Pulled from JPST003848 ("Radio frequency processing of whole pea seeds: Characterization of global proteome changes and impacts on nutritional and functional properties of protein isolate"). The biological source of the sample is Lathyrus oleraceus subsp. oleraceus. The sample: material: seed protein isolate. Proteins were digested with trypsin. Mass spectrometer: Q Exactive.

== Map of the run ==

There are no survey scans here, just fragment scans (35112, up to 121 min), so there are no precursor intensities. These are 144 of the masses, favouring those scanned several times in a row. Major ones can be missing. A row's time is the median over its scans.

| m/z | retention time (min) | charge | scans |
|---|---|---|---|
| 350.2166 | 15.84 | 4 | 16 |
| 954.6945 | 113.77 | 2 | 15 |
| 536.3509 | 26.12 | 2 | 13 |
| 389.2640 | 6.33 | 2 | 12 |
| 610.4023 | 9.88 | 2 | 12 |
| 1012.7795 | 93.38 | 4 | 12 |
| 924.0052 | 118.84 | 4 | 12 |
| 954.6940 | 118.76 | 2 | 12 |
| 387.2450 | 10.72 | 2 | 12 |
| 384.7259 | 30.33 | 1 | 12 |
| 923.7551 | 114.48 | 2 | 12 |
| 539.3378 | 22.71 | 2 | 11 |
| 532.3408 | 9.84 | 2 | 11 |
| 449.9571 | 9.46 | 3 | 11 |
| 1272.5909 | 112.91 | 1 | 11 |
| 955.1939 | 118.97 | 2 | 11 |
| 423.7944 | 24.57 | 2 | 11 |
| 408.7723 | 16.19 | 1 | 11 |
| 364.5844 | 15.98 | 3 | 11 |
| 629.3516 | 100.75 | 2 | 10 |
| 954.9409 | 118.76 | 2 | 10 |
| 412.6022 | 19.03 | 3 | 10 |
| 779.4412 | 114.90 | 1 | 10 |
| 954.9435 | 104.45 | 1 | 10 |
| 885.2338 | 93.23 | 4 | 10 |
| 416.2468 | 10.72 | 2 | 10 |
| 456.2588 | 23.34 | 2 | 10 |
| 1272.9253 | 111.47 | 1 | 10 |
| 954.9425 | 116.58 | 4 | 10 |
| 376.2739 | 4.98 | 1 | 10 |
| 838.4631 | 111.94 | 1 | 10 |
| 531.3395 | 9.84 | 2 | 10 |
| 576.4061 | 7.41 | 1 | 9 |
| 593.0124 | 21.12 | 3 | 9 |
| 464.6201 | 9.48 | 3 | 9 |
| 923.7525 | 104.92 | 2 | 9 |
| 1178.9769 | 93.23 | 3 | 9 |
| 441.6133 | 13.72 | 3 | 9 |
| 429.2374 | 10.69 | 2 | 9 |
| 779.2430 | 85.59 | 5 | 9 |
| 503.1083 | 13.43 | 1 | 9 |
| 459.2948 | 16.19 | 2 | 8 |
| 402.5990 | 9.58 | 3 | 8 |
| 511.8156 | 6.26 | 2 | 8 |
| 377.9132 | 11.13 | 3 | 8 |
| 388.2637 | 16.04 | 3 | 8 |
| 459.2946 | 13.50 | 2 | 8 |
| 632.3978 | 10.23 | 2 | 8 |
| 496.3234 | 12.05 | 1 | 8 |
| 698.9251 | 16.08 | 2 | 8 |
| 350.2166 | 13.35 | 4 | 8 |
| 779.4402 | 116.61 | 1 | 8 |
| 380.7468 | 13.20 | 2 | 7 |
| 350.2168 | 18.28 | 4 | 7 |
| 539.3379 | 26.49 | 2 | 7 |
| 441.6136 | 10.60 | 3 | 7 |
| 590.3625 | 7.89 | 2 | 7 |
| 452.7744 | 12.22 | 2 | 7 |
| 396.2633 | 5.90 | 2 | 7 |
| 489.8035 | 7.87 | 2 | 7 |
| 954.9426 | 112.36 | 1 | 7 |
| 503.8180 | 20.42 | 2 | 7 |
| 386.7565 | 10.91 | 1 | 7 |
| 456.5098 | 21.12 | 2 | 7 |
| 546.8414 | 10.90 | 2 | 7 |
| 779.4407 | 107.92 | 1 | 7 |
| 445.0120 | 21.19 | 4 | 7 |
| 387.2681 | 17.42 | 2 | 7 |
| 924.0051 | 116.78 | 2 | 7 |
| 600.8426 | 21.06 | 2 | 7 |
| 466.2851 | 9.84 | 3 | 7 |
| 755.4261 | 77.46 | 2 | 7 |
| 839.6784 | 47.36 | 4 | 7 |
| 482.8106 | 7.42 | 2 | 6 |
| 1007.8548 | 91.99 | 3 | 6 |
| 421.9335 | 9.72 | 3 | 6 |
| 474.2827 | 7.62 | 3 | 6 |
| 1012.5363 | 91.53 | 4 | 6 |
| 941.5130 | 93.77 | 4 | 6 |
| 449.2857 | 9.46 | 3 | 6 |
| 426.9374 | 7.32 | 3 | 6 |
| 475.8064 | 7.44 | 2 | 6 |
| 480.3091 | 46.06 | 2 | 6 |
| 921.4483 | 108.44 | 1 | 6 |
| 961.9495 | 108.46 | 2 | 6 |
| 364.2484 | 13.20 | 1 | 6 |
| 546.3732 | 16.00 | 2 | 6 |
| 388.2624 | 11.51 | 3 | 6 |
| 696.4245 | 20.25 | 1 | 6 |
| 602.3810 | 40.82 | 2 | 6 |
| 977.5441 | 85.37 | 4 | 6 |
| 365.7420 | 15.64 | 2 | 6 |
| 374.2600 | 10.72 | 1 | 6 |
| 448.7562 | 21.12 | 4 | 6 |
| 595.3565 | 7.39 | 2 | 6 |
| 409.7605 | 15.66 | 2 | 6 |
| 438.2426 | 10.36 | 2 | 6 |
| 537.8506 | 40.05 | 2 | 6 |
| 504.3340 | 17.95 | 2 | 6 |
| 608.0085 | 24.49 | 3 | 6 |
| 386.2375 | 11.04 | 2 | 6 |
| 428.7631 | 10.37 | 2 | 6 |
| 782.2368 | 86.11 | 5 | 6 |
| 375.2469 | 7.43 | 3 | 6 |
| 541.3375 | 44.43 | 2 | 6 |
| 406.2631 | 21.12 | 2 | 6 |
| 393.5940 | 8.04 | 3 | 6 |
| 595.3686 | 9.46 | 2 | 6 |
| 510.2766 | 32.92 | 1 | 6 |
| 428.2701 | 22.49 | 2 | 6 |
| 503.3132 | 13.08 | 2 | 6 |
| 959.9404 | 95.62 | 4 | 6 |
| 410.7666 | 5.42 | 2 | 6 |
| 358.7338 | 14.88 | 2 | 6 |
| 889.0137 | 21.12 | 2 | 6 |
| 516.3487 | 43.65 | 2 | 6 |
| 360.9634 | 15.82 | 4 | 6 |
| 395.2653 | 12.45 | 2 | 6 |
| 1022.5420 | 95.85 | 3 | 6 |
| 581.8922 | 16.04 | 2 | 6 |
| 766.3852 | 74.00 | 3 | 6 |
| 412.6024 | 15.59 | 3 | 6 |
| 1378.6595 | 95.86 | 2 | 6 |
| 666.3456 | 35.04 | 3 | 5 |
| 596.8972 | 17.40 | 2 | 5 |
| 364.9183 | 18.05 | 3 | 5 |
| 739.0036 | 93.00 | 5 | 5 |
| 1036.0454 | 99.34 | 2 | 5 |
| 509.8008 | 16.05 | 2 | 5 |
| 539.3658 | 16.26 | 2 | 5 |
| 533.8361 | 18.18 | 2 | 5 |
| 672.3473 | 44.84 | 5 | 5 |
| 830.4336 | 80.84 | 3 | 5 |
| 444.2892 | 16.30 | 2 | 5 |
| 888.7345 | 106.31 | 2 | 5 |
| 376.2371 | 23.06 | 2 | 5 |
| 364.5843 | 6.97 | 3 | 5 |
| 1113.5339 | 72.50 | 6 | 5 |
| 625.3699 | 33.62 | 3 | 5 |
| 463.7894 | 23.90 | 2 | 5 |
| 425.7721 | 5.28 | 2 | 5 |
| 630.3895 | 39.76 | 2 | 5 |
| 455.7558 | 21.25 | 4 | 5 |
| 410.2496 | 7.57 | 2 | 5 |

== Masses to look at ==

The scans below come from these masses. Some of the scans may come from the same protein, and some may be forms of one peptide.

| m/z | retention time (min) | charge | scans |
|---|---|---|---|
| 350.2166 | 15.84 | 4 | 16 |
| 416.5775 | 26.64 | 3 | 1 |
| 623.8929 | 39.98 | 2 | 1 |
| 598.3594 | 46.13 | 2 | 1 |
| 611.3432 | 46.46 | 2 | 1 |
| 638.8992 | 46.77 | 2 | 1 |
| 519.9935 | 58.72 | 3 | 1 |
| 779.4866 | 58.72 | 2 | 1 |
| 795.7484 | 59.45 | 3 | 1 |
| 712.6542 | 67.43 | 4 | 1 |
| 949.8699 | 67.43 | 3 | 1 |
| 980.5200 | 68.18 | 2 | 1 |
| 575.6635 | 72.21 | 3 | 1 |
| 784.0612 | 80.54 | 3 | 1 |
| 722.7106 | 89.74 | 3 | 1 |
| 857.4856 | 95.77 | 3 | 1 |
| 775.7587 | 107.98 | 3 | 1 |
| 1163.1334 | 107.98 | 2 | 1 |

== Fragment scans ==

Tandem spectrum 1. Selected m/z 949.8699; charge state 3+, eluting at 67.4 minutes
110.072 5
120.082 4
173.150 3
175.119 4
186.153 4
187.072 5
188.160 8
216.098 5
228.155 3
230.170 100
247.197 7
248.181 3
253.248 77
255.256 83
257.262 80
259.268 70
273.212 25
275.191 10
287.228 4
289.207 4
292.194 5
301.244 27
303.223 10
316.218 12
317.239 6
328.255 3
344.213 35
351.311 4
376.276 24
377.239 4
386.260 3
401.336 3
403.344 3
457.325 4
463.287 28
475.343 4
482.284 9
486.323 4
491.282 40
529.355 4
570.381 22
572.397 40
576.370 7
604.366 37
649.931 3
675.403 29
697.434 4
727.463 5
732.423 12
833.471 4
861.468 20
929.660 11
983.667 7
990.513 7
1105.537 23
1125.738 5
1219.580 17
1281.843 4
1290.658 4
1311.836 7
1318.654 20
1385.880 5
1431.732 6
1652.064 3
Likeliest peptide: [TMT6plex]-NFLAGEEDNVISQIQK[TMT6plex]QVK[TMT6plex], probability 0.90
Protein: Provicilin (P02855)
Ion assignments: {"120.082": "immonium F", "230.170": "whole tag", "316.218": "a1", "344.213": "b1", "376.276": "y1", "463.287": "a2", "475.343": "y2", "491.282": "b2", "576.370": "a3", "604.366": "b3", "675.403": "b4", "727.463": "QIQK[TMT6plex] internal", "732.423": "b5", "833.471": "a6", "861.468": "b6", "990.513": "b7", "1105.537": "b8", "1219.580": "b9", "1290.658": "a10", "1318.654": "b10", "1431.732": "b11"}

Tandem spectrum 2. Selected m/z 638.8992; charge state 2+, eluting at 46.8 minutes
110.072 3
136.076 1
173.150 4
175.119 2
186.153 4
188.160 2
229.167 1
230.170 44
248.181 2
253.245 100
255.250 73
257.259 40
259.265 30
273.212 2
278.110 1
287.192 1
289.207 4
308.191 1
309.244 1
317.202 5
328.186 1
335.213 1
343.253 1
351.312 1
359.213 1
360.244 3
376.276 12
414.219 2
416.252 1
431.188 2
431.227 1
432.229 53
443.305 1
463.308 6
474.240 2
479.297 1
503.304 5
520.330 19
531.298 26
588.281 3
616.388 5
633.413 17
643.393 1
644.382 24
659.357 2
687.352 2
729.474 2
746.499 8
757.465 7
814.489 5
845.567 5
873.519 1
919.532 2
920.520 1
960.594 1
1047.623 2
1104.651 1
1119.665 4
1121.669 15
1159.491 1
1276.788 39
Likeliest peptide: [TMT6plex]-SDVILGSK[TMT6plex], probability 0.99
Protein: Dolichyl-diphosphooligosaccharide--protein glycosyltransferase 48 kDa subunit (KIW84_074332, A0A9D4VS27)
Ion assignments: {"230.170": "whole tag", "289.207": "a1", "317.202": "b1", "328.186": "DVI internal", "376.276": "y1", "414.219": "b2-H2O", "432.229": "b2", "463.308": "y2", "503.304": "a3", "520.330": "y3", "531.298": "b3", "616.388": "y4-NH3", "633.413": "y4", "644.382": "b4", "729.474": "y5-NH3", "746.499": "y5", "757.465": "b5", "814.489": "b6", "845.567": "y6", "960.594": "y7", "1276.788": "p"}

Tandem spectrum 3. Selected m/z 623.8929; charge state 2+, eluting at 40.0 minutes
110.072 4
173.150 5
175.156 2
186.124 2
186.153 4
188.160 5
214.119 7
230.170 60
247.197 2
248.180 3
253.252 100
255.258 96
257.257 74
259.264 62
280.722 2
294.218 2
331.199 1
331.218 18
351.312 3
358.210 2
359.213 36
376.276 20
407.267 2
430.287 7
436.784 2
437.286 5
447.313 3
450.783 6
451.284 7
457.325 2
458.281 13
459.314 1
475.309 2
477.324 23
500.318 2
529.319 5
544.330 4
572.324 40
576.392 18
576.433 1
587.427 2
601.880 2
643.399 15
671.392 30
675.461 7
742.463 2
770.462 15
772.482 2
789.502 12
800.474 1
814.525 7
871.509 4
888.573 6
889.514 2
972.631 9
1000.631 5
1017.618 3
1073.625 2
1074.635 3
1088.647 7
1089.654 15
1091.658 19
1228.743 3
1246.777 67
Likeliest peptide: [TMT6plex]-EVNVVTK[TMT6plex], probability 0.99
Protein: UspA domain-containing protein (KIW84_076603, A0A9D5A1D2)
Ion assignments: {"230.170": "whole tag", "331.218": "a1", "359.213": "b1", "376.276": "y1", "430.287": "a2", "458.281": "b2", "459.314": "y2-H2O", "477.324": "y2", "544.330": "a3", "572.324": "b3", "576.392": "y3", "643.399": "a4", "671.392": "b4", "675.461": "y4", "742.463": "a5", "770.462": "b5", "772.482": "y5-NH3", "789.502": "y5", "871.509": "b6", "888.573": "y6", "1246.777": "p"}

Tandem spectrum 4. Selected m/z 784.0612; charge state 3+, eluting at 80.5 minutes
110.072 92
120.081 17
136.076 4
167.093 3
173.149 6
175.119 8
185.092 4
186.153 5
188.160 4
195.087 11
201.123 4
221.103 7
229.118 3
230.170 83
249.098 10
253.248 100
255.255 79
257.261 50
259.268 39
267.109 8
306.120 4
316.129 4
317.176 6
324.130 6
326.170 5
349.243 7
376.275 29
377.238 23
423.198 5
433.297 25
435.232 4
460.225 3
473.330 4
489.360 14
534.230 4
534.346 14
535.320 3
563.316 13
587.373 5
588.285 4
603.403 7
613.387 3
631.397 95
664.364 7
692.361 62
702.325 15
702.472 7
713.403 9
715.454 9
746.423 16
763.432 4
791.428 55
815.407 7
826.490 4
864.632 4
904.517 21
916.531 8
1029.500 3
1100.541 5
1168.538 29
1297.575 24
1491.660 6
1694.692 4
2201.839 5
Likeliest peptide: [+229.1629]-FWEVIC[+45.9877]DEHGIDPTGK[+229.1629], probability 0.90
Protein: Tubulin beta chain (KIW84_050429, A0A9D4WJQ0)
Ion assignments: {"110.072": "immonium H", "120.081": "immonium F", "167.093": "HG-CO internal", "195.087": "HG internal", "201.123": "EV-CO internal", "229.118": "EV internal", "230.170": "whole tag", "249.098": "EH-H2O internal", "267.109": "EH internal", "306.120": "EHG-H2O internal", "316.129": "WE internal", "324.130": "EHG internal", "326.170": "IDP internal", "349.243": "a1", "376.275": "y1", "377.238": "b1", "423.198": "HGID internal", "433.297": "y2", "534.346": "y3", "535.320": "a2", "563.316": "b2", "613.387": "y4-H2O", "631.397": "y4", "664.364": "a3", "692.361": "b3", "746.423": "y5", "763.432": "a4", "791.428": "b4", "904.517": "b5", "916.531": "y7", "1168.538": "b7", "1297.575": "b8", "1491.660": "b10"}

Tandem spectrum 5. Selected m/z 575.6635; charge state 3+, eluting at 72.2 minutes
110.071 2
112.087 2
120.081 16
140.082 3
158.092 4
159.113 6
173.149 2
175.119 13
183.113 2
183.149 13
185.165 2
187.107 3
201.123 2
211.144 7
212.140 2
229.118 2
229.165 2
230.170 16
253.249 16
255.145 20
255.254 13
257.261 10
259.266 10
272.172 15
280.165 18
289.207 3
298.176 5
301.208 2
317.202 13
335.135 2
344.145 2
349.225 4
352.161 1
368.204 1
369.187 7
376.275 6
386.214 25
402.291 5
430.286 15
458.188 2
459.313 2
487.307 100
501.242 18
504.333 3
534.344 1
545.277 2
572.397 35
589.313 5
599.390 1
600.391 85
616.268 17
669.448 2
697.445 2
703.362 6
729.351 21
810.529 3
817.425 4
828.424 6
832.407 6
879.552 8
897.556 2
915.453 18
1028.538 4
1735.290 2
Likeliest peptide: [TMT6plex]-SLGIPLSVLDDNPR, probability 0.99
Protein: ribose-5-phosphate isomerase (KIW84_030372, A0A9D4XP55)
Ion assignments: {"112.087": "immonium R-NH3", "158.092": "y1-NH3", "159.113": "SV-CO internal", "175.119": "y1", "183.113": "LS-H2O internal", "183.149": "IP-CO internal", "187.107": "SV internal", "201.123": "LS internal", "211.144": "IP internal", "229.118": "LD internal", "230.170": "whole tag", "255.145": "y2-NH3", "272.172": "y2", "280.165": "PLS-H2O internal", "289.207": "a1", "298.176": "PLS internal", "317.202": "b1", "344.145": "LDD internal", "368.204": "y3-H2O", "369.187": "y3-NH3", "386.214": "y3", "402.291": "a2", "430.286": "b2", "458.188": "LDDN internal", "459.313": "a3", "487.307": "b3", "501.242": "y4", "572.397": "a4", "600.391": "b4", "616.268": "y5", "669.448": "a5", "697.445": "b5", "729.351": "y6", "810.529": "b6", "828.424": "y7", "879.552": "b7-H2O", "897.556": "b7", "915.453": "y8", "1028.538": "y9"}

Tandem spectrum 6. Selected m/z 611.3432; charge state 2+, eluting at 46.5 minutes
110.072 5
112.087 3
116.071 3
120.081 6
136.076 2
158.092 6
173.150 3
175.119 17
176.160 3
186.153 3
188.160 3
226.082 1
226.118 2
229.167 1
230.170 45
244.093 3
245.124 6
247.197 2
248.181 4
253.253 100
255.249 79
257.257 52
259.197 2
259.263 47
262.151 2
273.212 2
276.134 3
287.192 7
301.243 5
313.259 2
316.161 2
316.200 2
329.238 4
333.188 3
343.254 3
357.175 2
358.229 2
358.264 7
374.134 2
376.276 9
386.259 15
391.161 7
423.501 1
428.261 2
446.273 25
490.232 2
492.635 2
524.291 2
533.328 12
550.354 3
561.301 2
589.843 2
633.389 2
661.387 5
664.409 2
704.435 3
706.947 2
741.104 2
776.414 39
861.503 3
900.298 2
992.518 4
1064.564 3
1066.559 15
Likeliest peptide: [TMT6plex]-GVFQDIASR, probability 0.99
Protein: Dolichyl-diphosphooligosaccharide--protein glycosyltransferase subunit 2 (KIW84_032010, A0A9D5B1D2)
Ion assignments: {"112.087": "immonium R-NH3", "120.081": "immonium F", "158.092": "y1-NH3", "175.119": "y1", "230.170": "whole tag", "245.124": "y2-NH3", "259.197": "a1", "262.151": "y2", "287.192": "b1", "316.161": "y3-NH3", "333.188": "y3", "357.175": "QDI internal", "358.264": "a2", "386.259": "b2", "391.161": "FQD internal", "428.261": "y4-H2O", "446.273": "y4", "490.232": "VFQD internal", "533.328": "b3", "561.301": "y5", "633.389": "a4", "661.387": "b4", "776.414": "b5"}

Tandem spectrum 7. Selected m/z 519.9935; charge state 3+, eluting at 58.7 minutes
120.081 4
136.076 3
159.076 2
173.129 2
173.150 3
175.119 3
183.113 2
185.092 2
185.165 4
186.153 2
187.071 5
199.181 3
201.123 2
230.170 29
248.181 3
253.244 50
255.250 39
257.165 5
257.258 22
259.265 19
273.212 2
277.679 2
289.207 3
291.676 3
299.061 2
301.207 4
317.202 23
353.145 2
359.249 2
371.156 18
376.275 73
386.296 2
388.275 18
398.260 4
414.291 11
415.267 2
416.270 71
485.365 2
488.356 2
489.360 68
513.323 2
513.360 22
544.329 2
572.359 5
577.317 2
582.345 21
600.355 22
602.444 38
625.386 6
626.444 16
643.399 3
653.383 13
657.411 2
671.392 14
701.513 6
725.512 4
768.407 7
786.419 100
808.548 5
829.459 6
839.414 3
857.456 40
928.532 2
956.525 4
Likeliest peptide: [TMT6plex]-SVPSADAVLLK[TMT6plex], probability 0.99
Protein: (+)-6a-hydroxymaackiain 3-O-methyltransferase 1 (HMM1, O24305) (or a close relative)
Ion assignments: {"159.076": "SA internal", "185.092": "PS internal", "187.071": "AD internal", "230.170": "whole tag", "289.207": "a1", "317.202": "b1", "359.249": "y1-NH3", "371.156": "PSAD internal", "376.275": "y1", "388.275": "a2", "398.260": "b2-H2O", "416.270": "b2", "489.360": "y2", "513.323": "b3", "572.359": "a4", "582.345": "b4-H2O", "600.355": "b4", "602.444": "y3", "643.399": "a5", "653.383": "b5-H2O", "671.392": "b5", "701.513": "y4", "768.407": "b6-H2O", "786.419": "b6", "829.459": "a7", "857.456": "b7", "928.532": "a8", "956.525": "b8"}

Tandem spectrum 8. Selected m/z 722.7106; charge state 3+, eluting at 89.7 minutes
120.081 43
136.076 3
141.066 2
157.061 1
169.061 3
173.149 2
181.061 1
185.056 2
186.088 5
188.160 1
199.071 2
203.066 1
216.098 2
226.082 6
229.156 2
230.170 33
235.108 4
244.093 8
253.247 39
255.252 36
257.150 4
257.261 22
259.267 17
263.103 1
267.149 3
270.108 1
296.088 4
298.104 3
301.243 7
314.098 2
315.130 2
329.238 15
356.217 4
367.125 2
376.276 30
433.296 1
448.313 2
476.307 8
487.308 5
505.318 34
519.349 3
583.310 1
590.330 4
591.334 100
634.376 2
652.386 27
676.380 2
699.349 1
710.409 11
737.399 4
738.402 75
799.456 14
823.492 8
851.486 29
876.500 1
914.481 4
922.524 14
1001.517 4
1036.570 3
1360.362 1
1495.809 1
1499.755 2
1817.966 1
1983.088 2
Likeliest peptide: [TMT6plex]-VFDFIANESDFFEK[TMT6plex], probability 0.99
Protein: CS domain-containing protein (KIW84_060972, A0A9D5A1N9)
Ion assignments: {"120.081": "immonium F", "185.056": "SD-H2O internal", "186.088": "AN internal", "203.066": "SD internal", "216.098": "NE-CO internal", "226.082": "NE-H2O internal", "230.170": "whole tag", "235.108": "FD-CO internal", "244.093": "NE internal", "263.103": "FD internal", "301.243": "a1", "315.130": "ANE internal", "329.238": "b1", "376.276": "y1", "448.313": "a2", "476.307": "b2", "487.308": "y2-H2O", "505.318": "y2", "591.334": "b3", "634.376": "y3-H2O", "652.386": "y3", "710.409": "a4", "738.402": "b4", "799.456": "y4", "823.492": "a5", "851.486": "b5", "914.481": "y5", "922.524": "b6", "1001.517": "y6", "1036.570": "b7"}

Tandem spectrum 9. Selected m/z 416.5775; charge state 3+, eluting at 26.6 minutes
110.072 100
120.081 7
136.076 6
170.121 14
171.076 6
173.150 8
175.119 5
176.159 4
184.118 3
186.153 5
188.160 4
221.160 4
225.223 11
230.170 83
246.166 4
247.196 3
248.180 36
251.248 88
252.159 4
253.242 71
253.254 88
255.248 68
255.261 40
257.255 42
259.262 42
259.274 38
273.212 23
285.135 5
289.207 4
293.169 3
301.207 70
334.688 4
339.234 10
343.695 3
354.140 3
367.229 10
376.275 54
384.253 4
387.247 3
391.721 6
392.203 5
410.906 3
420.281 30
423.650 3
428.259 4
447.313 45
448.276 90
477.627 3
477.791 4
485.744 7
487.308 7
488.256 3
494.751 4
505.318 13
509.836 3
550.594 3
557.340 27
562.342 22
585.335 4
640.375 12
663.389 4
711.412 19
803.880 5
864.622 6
Likeliest peptide: [TMT6plex]-AFHTDAK[TMT6plex], probability 0.99
Protein: Dolichyl-diphosphooligosaccharide--protein glycosyltransferase subunit 2 (KIW84_032010, A0A9D5B1D2)
Ion assignments: {"110.072": "immonium H", "120.081": "immonium F", "230.170": "whole tag", "273.212": "a1", "293.169": "b3++", "301.207": "b1", "334.688": "b4-H2O++", "343.695": "b4++", "354.140": "HTD internal", "376.275": "y1", "391.721": "y5-H2O++", "392.203": "b5-H2O++", "420.281": "a2", "447.313": "y2", "448.276": "b2", "557.340": "a3", "562.342": "y3", "585.335": "b3", "663.389": "y4"}

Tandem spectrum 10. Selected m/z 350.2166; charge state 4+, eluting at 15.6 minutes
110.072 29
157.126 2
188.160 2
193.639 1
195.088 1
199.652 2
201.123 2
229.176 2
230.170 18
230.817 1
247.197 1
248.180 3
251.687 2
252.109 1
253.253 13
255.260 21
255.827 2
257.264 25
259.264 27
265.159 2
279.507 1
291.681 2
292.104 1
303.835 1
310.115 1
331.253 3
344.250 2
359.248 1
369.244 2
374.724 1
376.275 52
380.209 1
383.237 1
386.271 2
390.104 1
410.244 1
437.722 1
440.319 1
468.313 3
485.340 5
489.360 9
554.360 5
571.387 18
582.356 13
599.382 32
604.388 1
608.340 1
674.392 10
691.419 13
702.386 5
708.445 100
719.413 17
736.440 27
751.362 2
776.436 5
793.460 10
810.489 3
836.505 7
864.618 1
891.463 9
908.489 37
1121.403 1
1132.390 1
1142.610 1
Likeliest peptide: none found

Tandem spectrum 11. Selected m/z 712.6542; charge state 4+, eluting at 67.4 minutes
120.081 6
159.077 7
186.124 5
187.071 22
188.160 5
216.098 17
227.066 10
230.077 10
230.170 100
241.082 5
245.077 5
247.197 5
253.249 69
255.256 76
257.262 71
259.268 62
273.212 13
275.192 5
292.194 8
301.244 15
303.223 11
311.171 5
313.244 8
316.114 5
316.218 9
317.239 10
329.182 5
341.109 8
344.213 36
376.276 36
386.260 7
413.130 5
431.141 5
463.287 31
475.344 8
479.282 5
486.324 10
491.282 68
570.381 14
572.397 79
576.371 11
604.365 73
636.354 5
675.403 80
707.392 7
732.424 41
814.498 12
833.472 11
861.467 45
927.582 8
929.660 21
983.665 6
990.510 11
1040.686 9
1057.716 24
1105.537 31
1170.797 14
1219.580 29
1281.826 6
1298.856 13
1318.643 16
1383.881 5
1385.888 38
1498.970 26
Same neutral mass as scan 1, in a different charge state and at about the same time. Recurring here: scan 1's b5, b6, b7, b8, b9, b10, y1 and y2.
Likeliest peptide: [TMT6plex]-NFLAGEEDNVISQIQK[TMT6plex]QVK[TMT6plex], probability 0.90
Protein: Provicilin (P02855)
Ion assignments: {"120.081": "immonium F", "230.170": "whole tag", "311.171": "ISQ-H2O internal", "316.114": "GEE internal", "316.218": "a1", "329.182": "ISQ internal", "344.213": "b1", "376.276": "y1", "431.141": "GEED internal", "463.287": "a2", "475.344": "y2", "491.282": "b2", "576.371": "a3", "604.365": "b3", "675.403": "b4", "732.424": "b5", "833.472": "a6", "861.467": "b6", "990.510": "b7", "1105.537": "b8", "1219.580": "b9", "1318.643": "b10"}

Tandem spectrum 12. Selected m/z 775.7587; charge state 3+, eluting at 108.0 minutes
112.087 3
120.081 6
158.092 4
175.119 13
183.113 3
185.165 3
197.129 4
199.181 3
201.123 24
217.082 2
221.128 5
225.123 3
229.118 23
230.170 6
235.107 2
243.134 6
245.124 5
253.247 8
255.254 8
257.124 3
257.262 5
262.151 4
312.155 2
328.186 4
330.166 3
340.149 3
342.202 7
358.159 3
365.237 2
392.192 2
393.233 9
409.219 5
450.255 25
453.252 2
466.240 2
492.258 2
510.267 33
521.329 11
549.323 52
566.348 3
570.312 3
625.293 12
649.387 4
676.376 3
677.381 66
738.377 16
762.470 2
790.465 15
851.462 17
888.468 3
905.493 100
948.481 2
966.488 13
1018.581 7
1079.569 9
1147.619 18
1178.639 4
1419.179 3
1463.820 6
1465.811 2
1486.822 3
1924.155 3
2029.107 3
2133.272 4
Likeliest peptide: [TMT6plex]-YGVQIDIEVLDLLDTFSR, probability 0.99
Protein: UspA domain-containing protein (KIW84_076603, A0A9D5A1D2)
Ion assignments: {"112.087": "immonium R-NH3", "120.081": "immonium F", "158.092": "y1-NH3", "175.119": "y1", "201.123": "ID-CO internal", "217.082": "DT internal", "225.123": "IE-H2O internal", "229.118": "ID internal", "230.170": "whole tag", "235.107": "FS internal", "243.134": "IE internal", "245.124": "y2-NH3", "262.151": "y2", "312.155": "LDT-H2O internal", "328.186": "VLD internal", "330.166": "LDT internal", "340.149": "DIE-H2O internal", "342.202": "IDI internal", "358.159": "DIE internal", "365.237": "a1", "392.192": "y3-NH3", "393.233": "b1", "409.219": "y3", "450.255": "b2", "492.258": "y4-H2O", "510.267": "y4", "521.329": "a3", "549.323": "b3", "625.293": "y5", "649.387": "a4", "677.381": "b4", "738.377": "y6", "762.470": "a5", "790.465": "b5", "851.462": "y7", "888.468": "b6-NH3", "905.493": "b6", "948.481": "y8-H2O", "966.488": "y8", "1018.581": "b7", "1079.569": "y9", "1147.619": "b8", "1178.639": "y10"}

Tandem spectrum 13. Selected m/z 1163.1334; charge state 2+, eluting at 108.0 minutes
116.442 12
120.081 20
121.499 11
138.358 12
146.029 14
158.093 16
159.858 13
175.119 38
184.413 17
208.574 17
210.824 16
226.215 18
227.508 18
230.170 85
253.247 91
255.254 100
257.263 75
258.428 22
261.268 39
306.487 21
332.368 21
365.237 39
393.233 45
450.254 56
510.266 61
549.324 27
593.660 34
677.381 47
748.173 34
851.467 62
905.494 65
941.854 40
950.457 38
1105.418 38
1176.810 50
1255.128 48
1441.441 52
The same neutral mass as scan 12, in a different charge state and at about the same time. The peaks in common include that scan's b1, b2, b3, b4, b6, y1, y4 and y7.
Likeliest peptide: [TMT6plex]-YGVQIDIEVLDLLDTFSR, probability 0.90
Protein: UspA domain-containing protein (KIW84_076603, A0A9D5A1D2)
Ion assignments: {"120.081": "immonium F", "158.093": "y1-NH3", "175.119": "y1", "230.170": "whole tag", "365.237": "a1", "393.233": "b1", "450.254": "b2", "510.266": "y4", "549.324": "b3", "677.381": "b4", "851.467": "y7", "905.494": "b6"}

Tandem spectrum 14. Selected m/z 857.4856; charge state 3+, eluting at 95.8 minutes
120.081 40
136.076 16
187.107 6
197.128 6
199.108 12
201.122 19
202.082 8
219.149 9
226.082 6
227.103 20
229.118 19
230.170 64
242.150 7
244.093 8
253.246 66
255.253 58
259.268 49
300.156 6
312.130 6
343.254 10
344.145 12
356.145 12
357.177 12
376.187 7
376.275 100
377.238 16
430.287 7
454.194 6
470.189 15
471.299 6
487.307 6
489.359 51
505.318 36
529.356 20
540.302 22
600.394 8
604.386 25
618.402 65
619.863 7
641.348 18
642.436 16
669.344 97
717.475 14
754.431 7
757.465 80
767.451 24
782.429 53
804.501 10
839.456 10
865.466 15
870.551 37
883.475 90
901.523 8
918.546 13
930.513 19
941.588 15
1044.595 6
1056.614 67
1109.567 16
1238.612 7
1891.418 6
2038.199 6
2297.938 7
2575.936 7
Likeliest peptide: [TMT6plex]-ISVIDLADVTGVDLYYVEK[TMT6plex], probability 0.99
Protein: E3 UFM1-protein ligase 1 homolog (KIW84_076038, A0A9D4VV96)
Ion assignments: {"136.076": "immonium Y", "230.170": "whole tag", "300.156": "DLA internal", "343.254": "b1", "376.275": "y1", "430.287": "b2", "487.307": "y2-H2O", "505.318": "y2", "529.356": "b3", "604.386": "y3", "642.436": "b4", "757.465": "b5", "767.451": "y4", "870.551": "b6", "930.513": "y5", "941.588": "b7", "1056.614": "b8"}
Apparently also in the isolation window: [TMT6plex]-FYEITPEENSQLQDLDIFVNSVEIK[TMT6plex] (4+), giving y2 489.359, b2 540.302, y3 618.402, b3 669.344, y4 717.475, b4 782.429, y5 804.501, b5 883.475, y6 918.546, b7 1109.567, b8 1238.612

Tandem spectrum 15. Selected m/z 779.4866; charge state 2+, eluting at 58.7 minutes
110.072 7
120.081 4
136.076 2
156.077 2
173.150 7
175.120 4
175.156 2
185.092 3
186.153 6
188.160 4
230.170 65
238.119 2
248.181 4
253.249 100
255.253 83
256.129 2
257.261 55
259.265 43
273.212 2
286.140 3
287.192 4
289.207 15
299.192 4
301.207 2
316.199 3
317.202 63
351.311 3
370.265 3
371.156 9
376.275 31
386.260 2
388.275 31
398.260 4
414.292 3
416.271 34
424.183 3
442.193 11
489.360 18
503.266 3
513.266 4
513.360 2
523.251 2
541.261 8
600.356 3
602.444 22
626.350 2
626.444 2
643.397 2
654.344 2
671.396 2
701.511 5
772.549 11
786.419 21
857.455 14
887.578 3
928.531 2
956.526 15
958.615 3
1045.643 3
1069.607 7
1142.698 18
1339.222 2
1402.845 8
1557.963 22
The same neutral mass as scan 7, in a different charge state and at about the same time. Shared peaks include that scan's b5, b6, b7, b8, y1, y2, y3 and y4.
Likeliest peptide: [TMT6plex]-SVPSADAVLLK[TMT6plex], probability 0.99
Protein: (+)-6a-hydroxymaackiain 3-O-methyltransferase 1 (HMM1, O24305) (or a close relative)
Ion assignments: {"230.170": "whole tag", "238.119": "PSA-H2O internal", "256.129": "PSA internal", "286.140": "DAV internal", "289.207": "a1", "317.202": "b1", "371.156": "PSAD internal", "376.275": "y1", "388.275": "a2", "398.260": "b2-H2O", "416.271": "b2", "442.193": "PSADA internal", "489.360": "y2", "541.261": "PSADAV internal", "600.356": "b4", "602.444": "y3", "643.397": "a5", "671.396": "b5", "701.511": "y4", "772.549": "y5", "786.419": "b6", "857.455": "b7", "887.578": "y6", "928.531": "a8", "956.526": "b8", "958.615": "y7", "1045.643": "y8", "1069.607": "b9", "1142.698": "y9", "1557.963": "p"}

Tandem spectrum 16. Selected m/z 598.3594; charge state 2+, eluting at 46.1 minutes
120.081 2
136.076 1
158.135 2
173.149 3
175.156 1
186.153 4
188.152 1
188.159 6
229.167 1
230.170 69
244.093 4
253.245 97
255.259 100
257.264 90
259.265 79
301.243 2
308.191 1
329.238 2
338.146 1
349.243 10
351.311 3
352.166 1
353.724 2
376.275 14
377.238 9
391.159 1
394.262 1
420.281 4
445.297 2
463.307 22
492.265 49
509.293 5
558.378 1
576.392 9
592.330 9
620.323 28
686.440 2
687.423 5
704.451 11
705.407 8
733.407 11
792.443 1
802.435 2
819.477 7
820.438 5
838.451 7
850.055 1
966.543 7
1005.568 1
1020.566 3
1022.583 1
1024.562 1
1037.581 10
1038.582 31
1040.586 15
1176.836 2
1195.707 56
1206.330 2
Likeliest peptide: [TMT6plex]-FDGAISK[TMT6plex], probability 0.35; none of these, probability 0.65
Ion assignments: {"120.081": "immonium F", "230.170": "whole tag", "244.093": "DGA internal", "349.243": "a1", "376.275": "y1", "377.238": "b1", "445.297": "y2-H2O", "463.307": "y2", "492.265": "b2", "558.378": "y3-H2O", "576.392": "y3", "592.330": "a4", "620.323": "b4", "686.440": "y5-H2O", "687.423": "y5-NH3", "704.451": "y5", "733.407": "b5", "792.443": "a6", "802.435": "b6-H2O", "819.477": "y6", "820.438": "b6", "1195.707": "p"}

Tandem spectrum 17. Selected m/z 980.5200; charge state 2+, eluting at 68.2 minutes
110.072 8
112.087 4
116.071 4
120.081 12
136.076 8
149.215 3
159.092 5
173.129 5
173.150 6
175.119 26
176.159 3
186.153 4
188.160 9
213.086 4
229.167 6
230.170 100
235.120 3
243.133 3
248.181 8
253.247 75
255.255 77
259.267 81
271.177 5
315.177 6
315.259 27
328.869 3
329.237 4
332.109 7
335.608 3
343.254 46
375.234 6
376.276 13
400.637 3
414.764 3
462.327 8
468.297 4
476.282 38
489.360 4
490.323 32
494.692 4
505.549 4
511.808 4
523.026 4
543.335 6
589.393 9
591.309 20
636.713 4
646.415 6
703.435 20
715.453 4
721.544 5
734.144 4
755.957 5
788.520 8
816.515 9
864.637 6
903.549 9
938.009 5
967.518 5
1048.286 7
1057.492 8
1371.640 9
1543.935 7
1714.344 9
Likeliest peptide: [TMT6plex]-LFVGGISYSTDDTSLR, probability 0.99
Protein: RRM domain-containing protein (KIW84_036105, A0A9D5B7N6)
Ion assignments: {"112.087": "immonium R-NH3", "120.081": "immonium F", "136.076": "immonium Y", "175.119": "y1", "230.170": "whole tag", "271.177": "y2-NH3", "315.259": "a1", "332.109": "TDD internal", "343.254": "b1", "375.234": "y3", "462.327": "a2", "476.282": "y4", "490.323": "b2", "589.393": "b3", "591.309": "y5", "646.415": "b4", "703.435": "b5", "788.520": "a6", "816.515": "b6", "903.549": "b7", "1371.640": "y13"}

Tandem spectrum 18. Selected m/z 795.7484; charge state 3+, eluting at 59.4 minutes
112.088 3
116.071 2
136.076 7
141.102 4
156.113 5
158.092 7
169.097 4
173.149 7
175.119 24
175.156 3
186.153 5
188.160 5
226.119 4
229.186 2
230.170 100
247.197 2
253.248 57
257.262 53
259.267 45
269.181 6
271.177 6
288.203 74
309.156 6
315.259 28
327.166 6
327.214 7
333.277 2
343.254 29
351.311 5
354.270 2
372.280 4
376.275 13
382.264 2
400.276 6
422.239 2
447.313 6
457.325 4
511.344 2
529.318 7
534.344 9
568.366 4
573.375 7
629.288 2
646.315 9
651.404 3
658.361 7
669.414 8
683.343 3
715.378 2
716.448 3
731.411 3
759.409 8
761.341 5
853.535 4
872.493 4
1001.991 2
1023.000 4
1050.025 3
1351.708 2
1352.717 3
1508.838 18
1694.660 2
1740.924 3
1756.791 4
Likeliest peptide: no reliable match

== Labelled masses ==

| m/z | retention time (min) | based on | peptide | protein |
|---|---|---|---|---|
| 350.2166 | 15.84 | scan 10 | no label | - |
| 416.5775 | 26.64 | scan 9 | [TMT6plex]-AFHTDAK[TMT6plex] | Dolichyl-diphosphooligosaccharide--protein glycosyltransferase subunit 2 (A0A9D5B1D2) |
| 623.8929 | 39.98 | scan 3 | [TMT6plex]-EVNVVTK[TMT6plex] | UspA domain-containing protein (A0A9D5A1D2) |
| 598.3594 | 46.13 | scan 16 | [TMT6plex]-FDGAISK[TMT6plex] (only a guess) | - |
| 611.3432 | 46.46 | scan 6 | [TMT6plex]-GVFQDIASR | Dolichyl-diphosphooligosaccharide--protein glycosyltransferase subunit 2 (A0A9D5B1D2) |
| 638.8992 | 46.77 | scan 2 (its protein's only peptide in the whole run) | [TMT6plex]-SDVILGSK[TMT6plex] | Dolichyl-diphosphooligosaccharide--protein glycosyltransferase 48 kDa subunit (A0A9D4VS27) (rests on one peptide) |
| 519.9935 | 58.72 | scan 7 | [TMT6plex]-SVPSADAVLLK[TMT6plex] | HMM1 (or a close relative) |
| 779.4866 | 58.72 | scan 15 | [TMT6plex]-SVPSADAVLLK[TMT6plex] | HMM1 (or a close relative) |
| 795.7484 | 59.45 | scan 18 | no label | - |
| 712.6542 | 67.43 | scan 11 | [TMT6plex]-NFLAGEEDNVISQIQK[TMT6plex]QVK[TMT6plex] | Provicilin (P02855) |
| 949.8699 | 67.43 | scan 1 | [TMT6plex]-NFLAGEEDNVISQIQK[TMT6plex]QVK[TMT6plex] | Provicilin (P02855) |
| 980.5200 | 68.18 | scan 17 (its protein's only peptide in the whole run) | [TMT6plex]-LFVGGISYSTDDTSLR | RRM domain-containing protein (A0A9D5B7N6) (rests on one peptide) |
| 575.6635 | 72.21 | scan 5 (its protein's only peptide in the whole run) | [TMT6plex]-SLGIPLSVLDDNPR | ribose-5-phosphate isomerase (A0A9D4XP55) (rests on one peptide) |
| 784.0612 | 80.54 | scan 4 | [+229.1629]-FWEVIC[+45.9877]DEHGIDPTGK[+229.1629] | Tubulin beta chain (A0A9D4WJQ0) |
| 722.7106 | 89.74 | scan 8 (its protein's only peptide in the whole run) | [TMT6plex]-VFDFIANESDFFEK[TMT6plex] | CS domain-containing protein (A0A9D5A1N9) (rests on one peptide) |
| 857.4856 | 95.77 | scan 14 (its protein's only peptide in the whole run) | [TMT6plex]-ISVIDLADVTGVDLYYVEK[TMT6plex] | E3 UFM1-protein ligase 1 homolog (A0A9D4VV96) (rests on one peptide) |
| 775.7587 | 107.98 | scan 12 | [TMT6plex]-YGVQIDIEVLDLLDTFSR | UspA domain-containing protein (A0A9D5A1D2) |
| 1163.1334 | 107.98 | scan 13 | [TMT6plex]-YGVQIDIEVLDLLDTFSR | UspA domain-containing protein (A0A9D5A1D2) |

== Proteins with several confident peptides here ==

- Scans 3, 12 and 13: 2 peptides of UspA domain-containing protein (KIW84_076603, A0A9D5A1D2). These scans cover residues 100-117 and 120-126 of its 187 residues.
- Scans 6 and 9: 2 peptides of Dolichyl-diphosphooligosaccharide--protein glycosyltransferase subunit 2 (KIW84_032010, A0A9D5B1D2). These scans cover residues 105-113 and 348-354 of its 687 residues.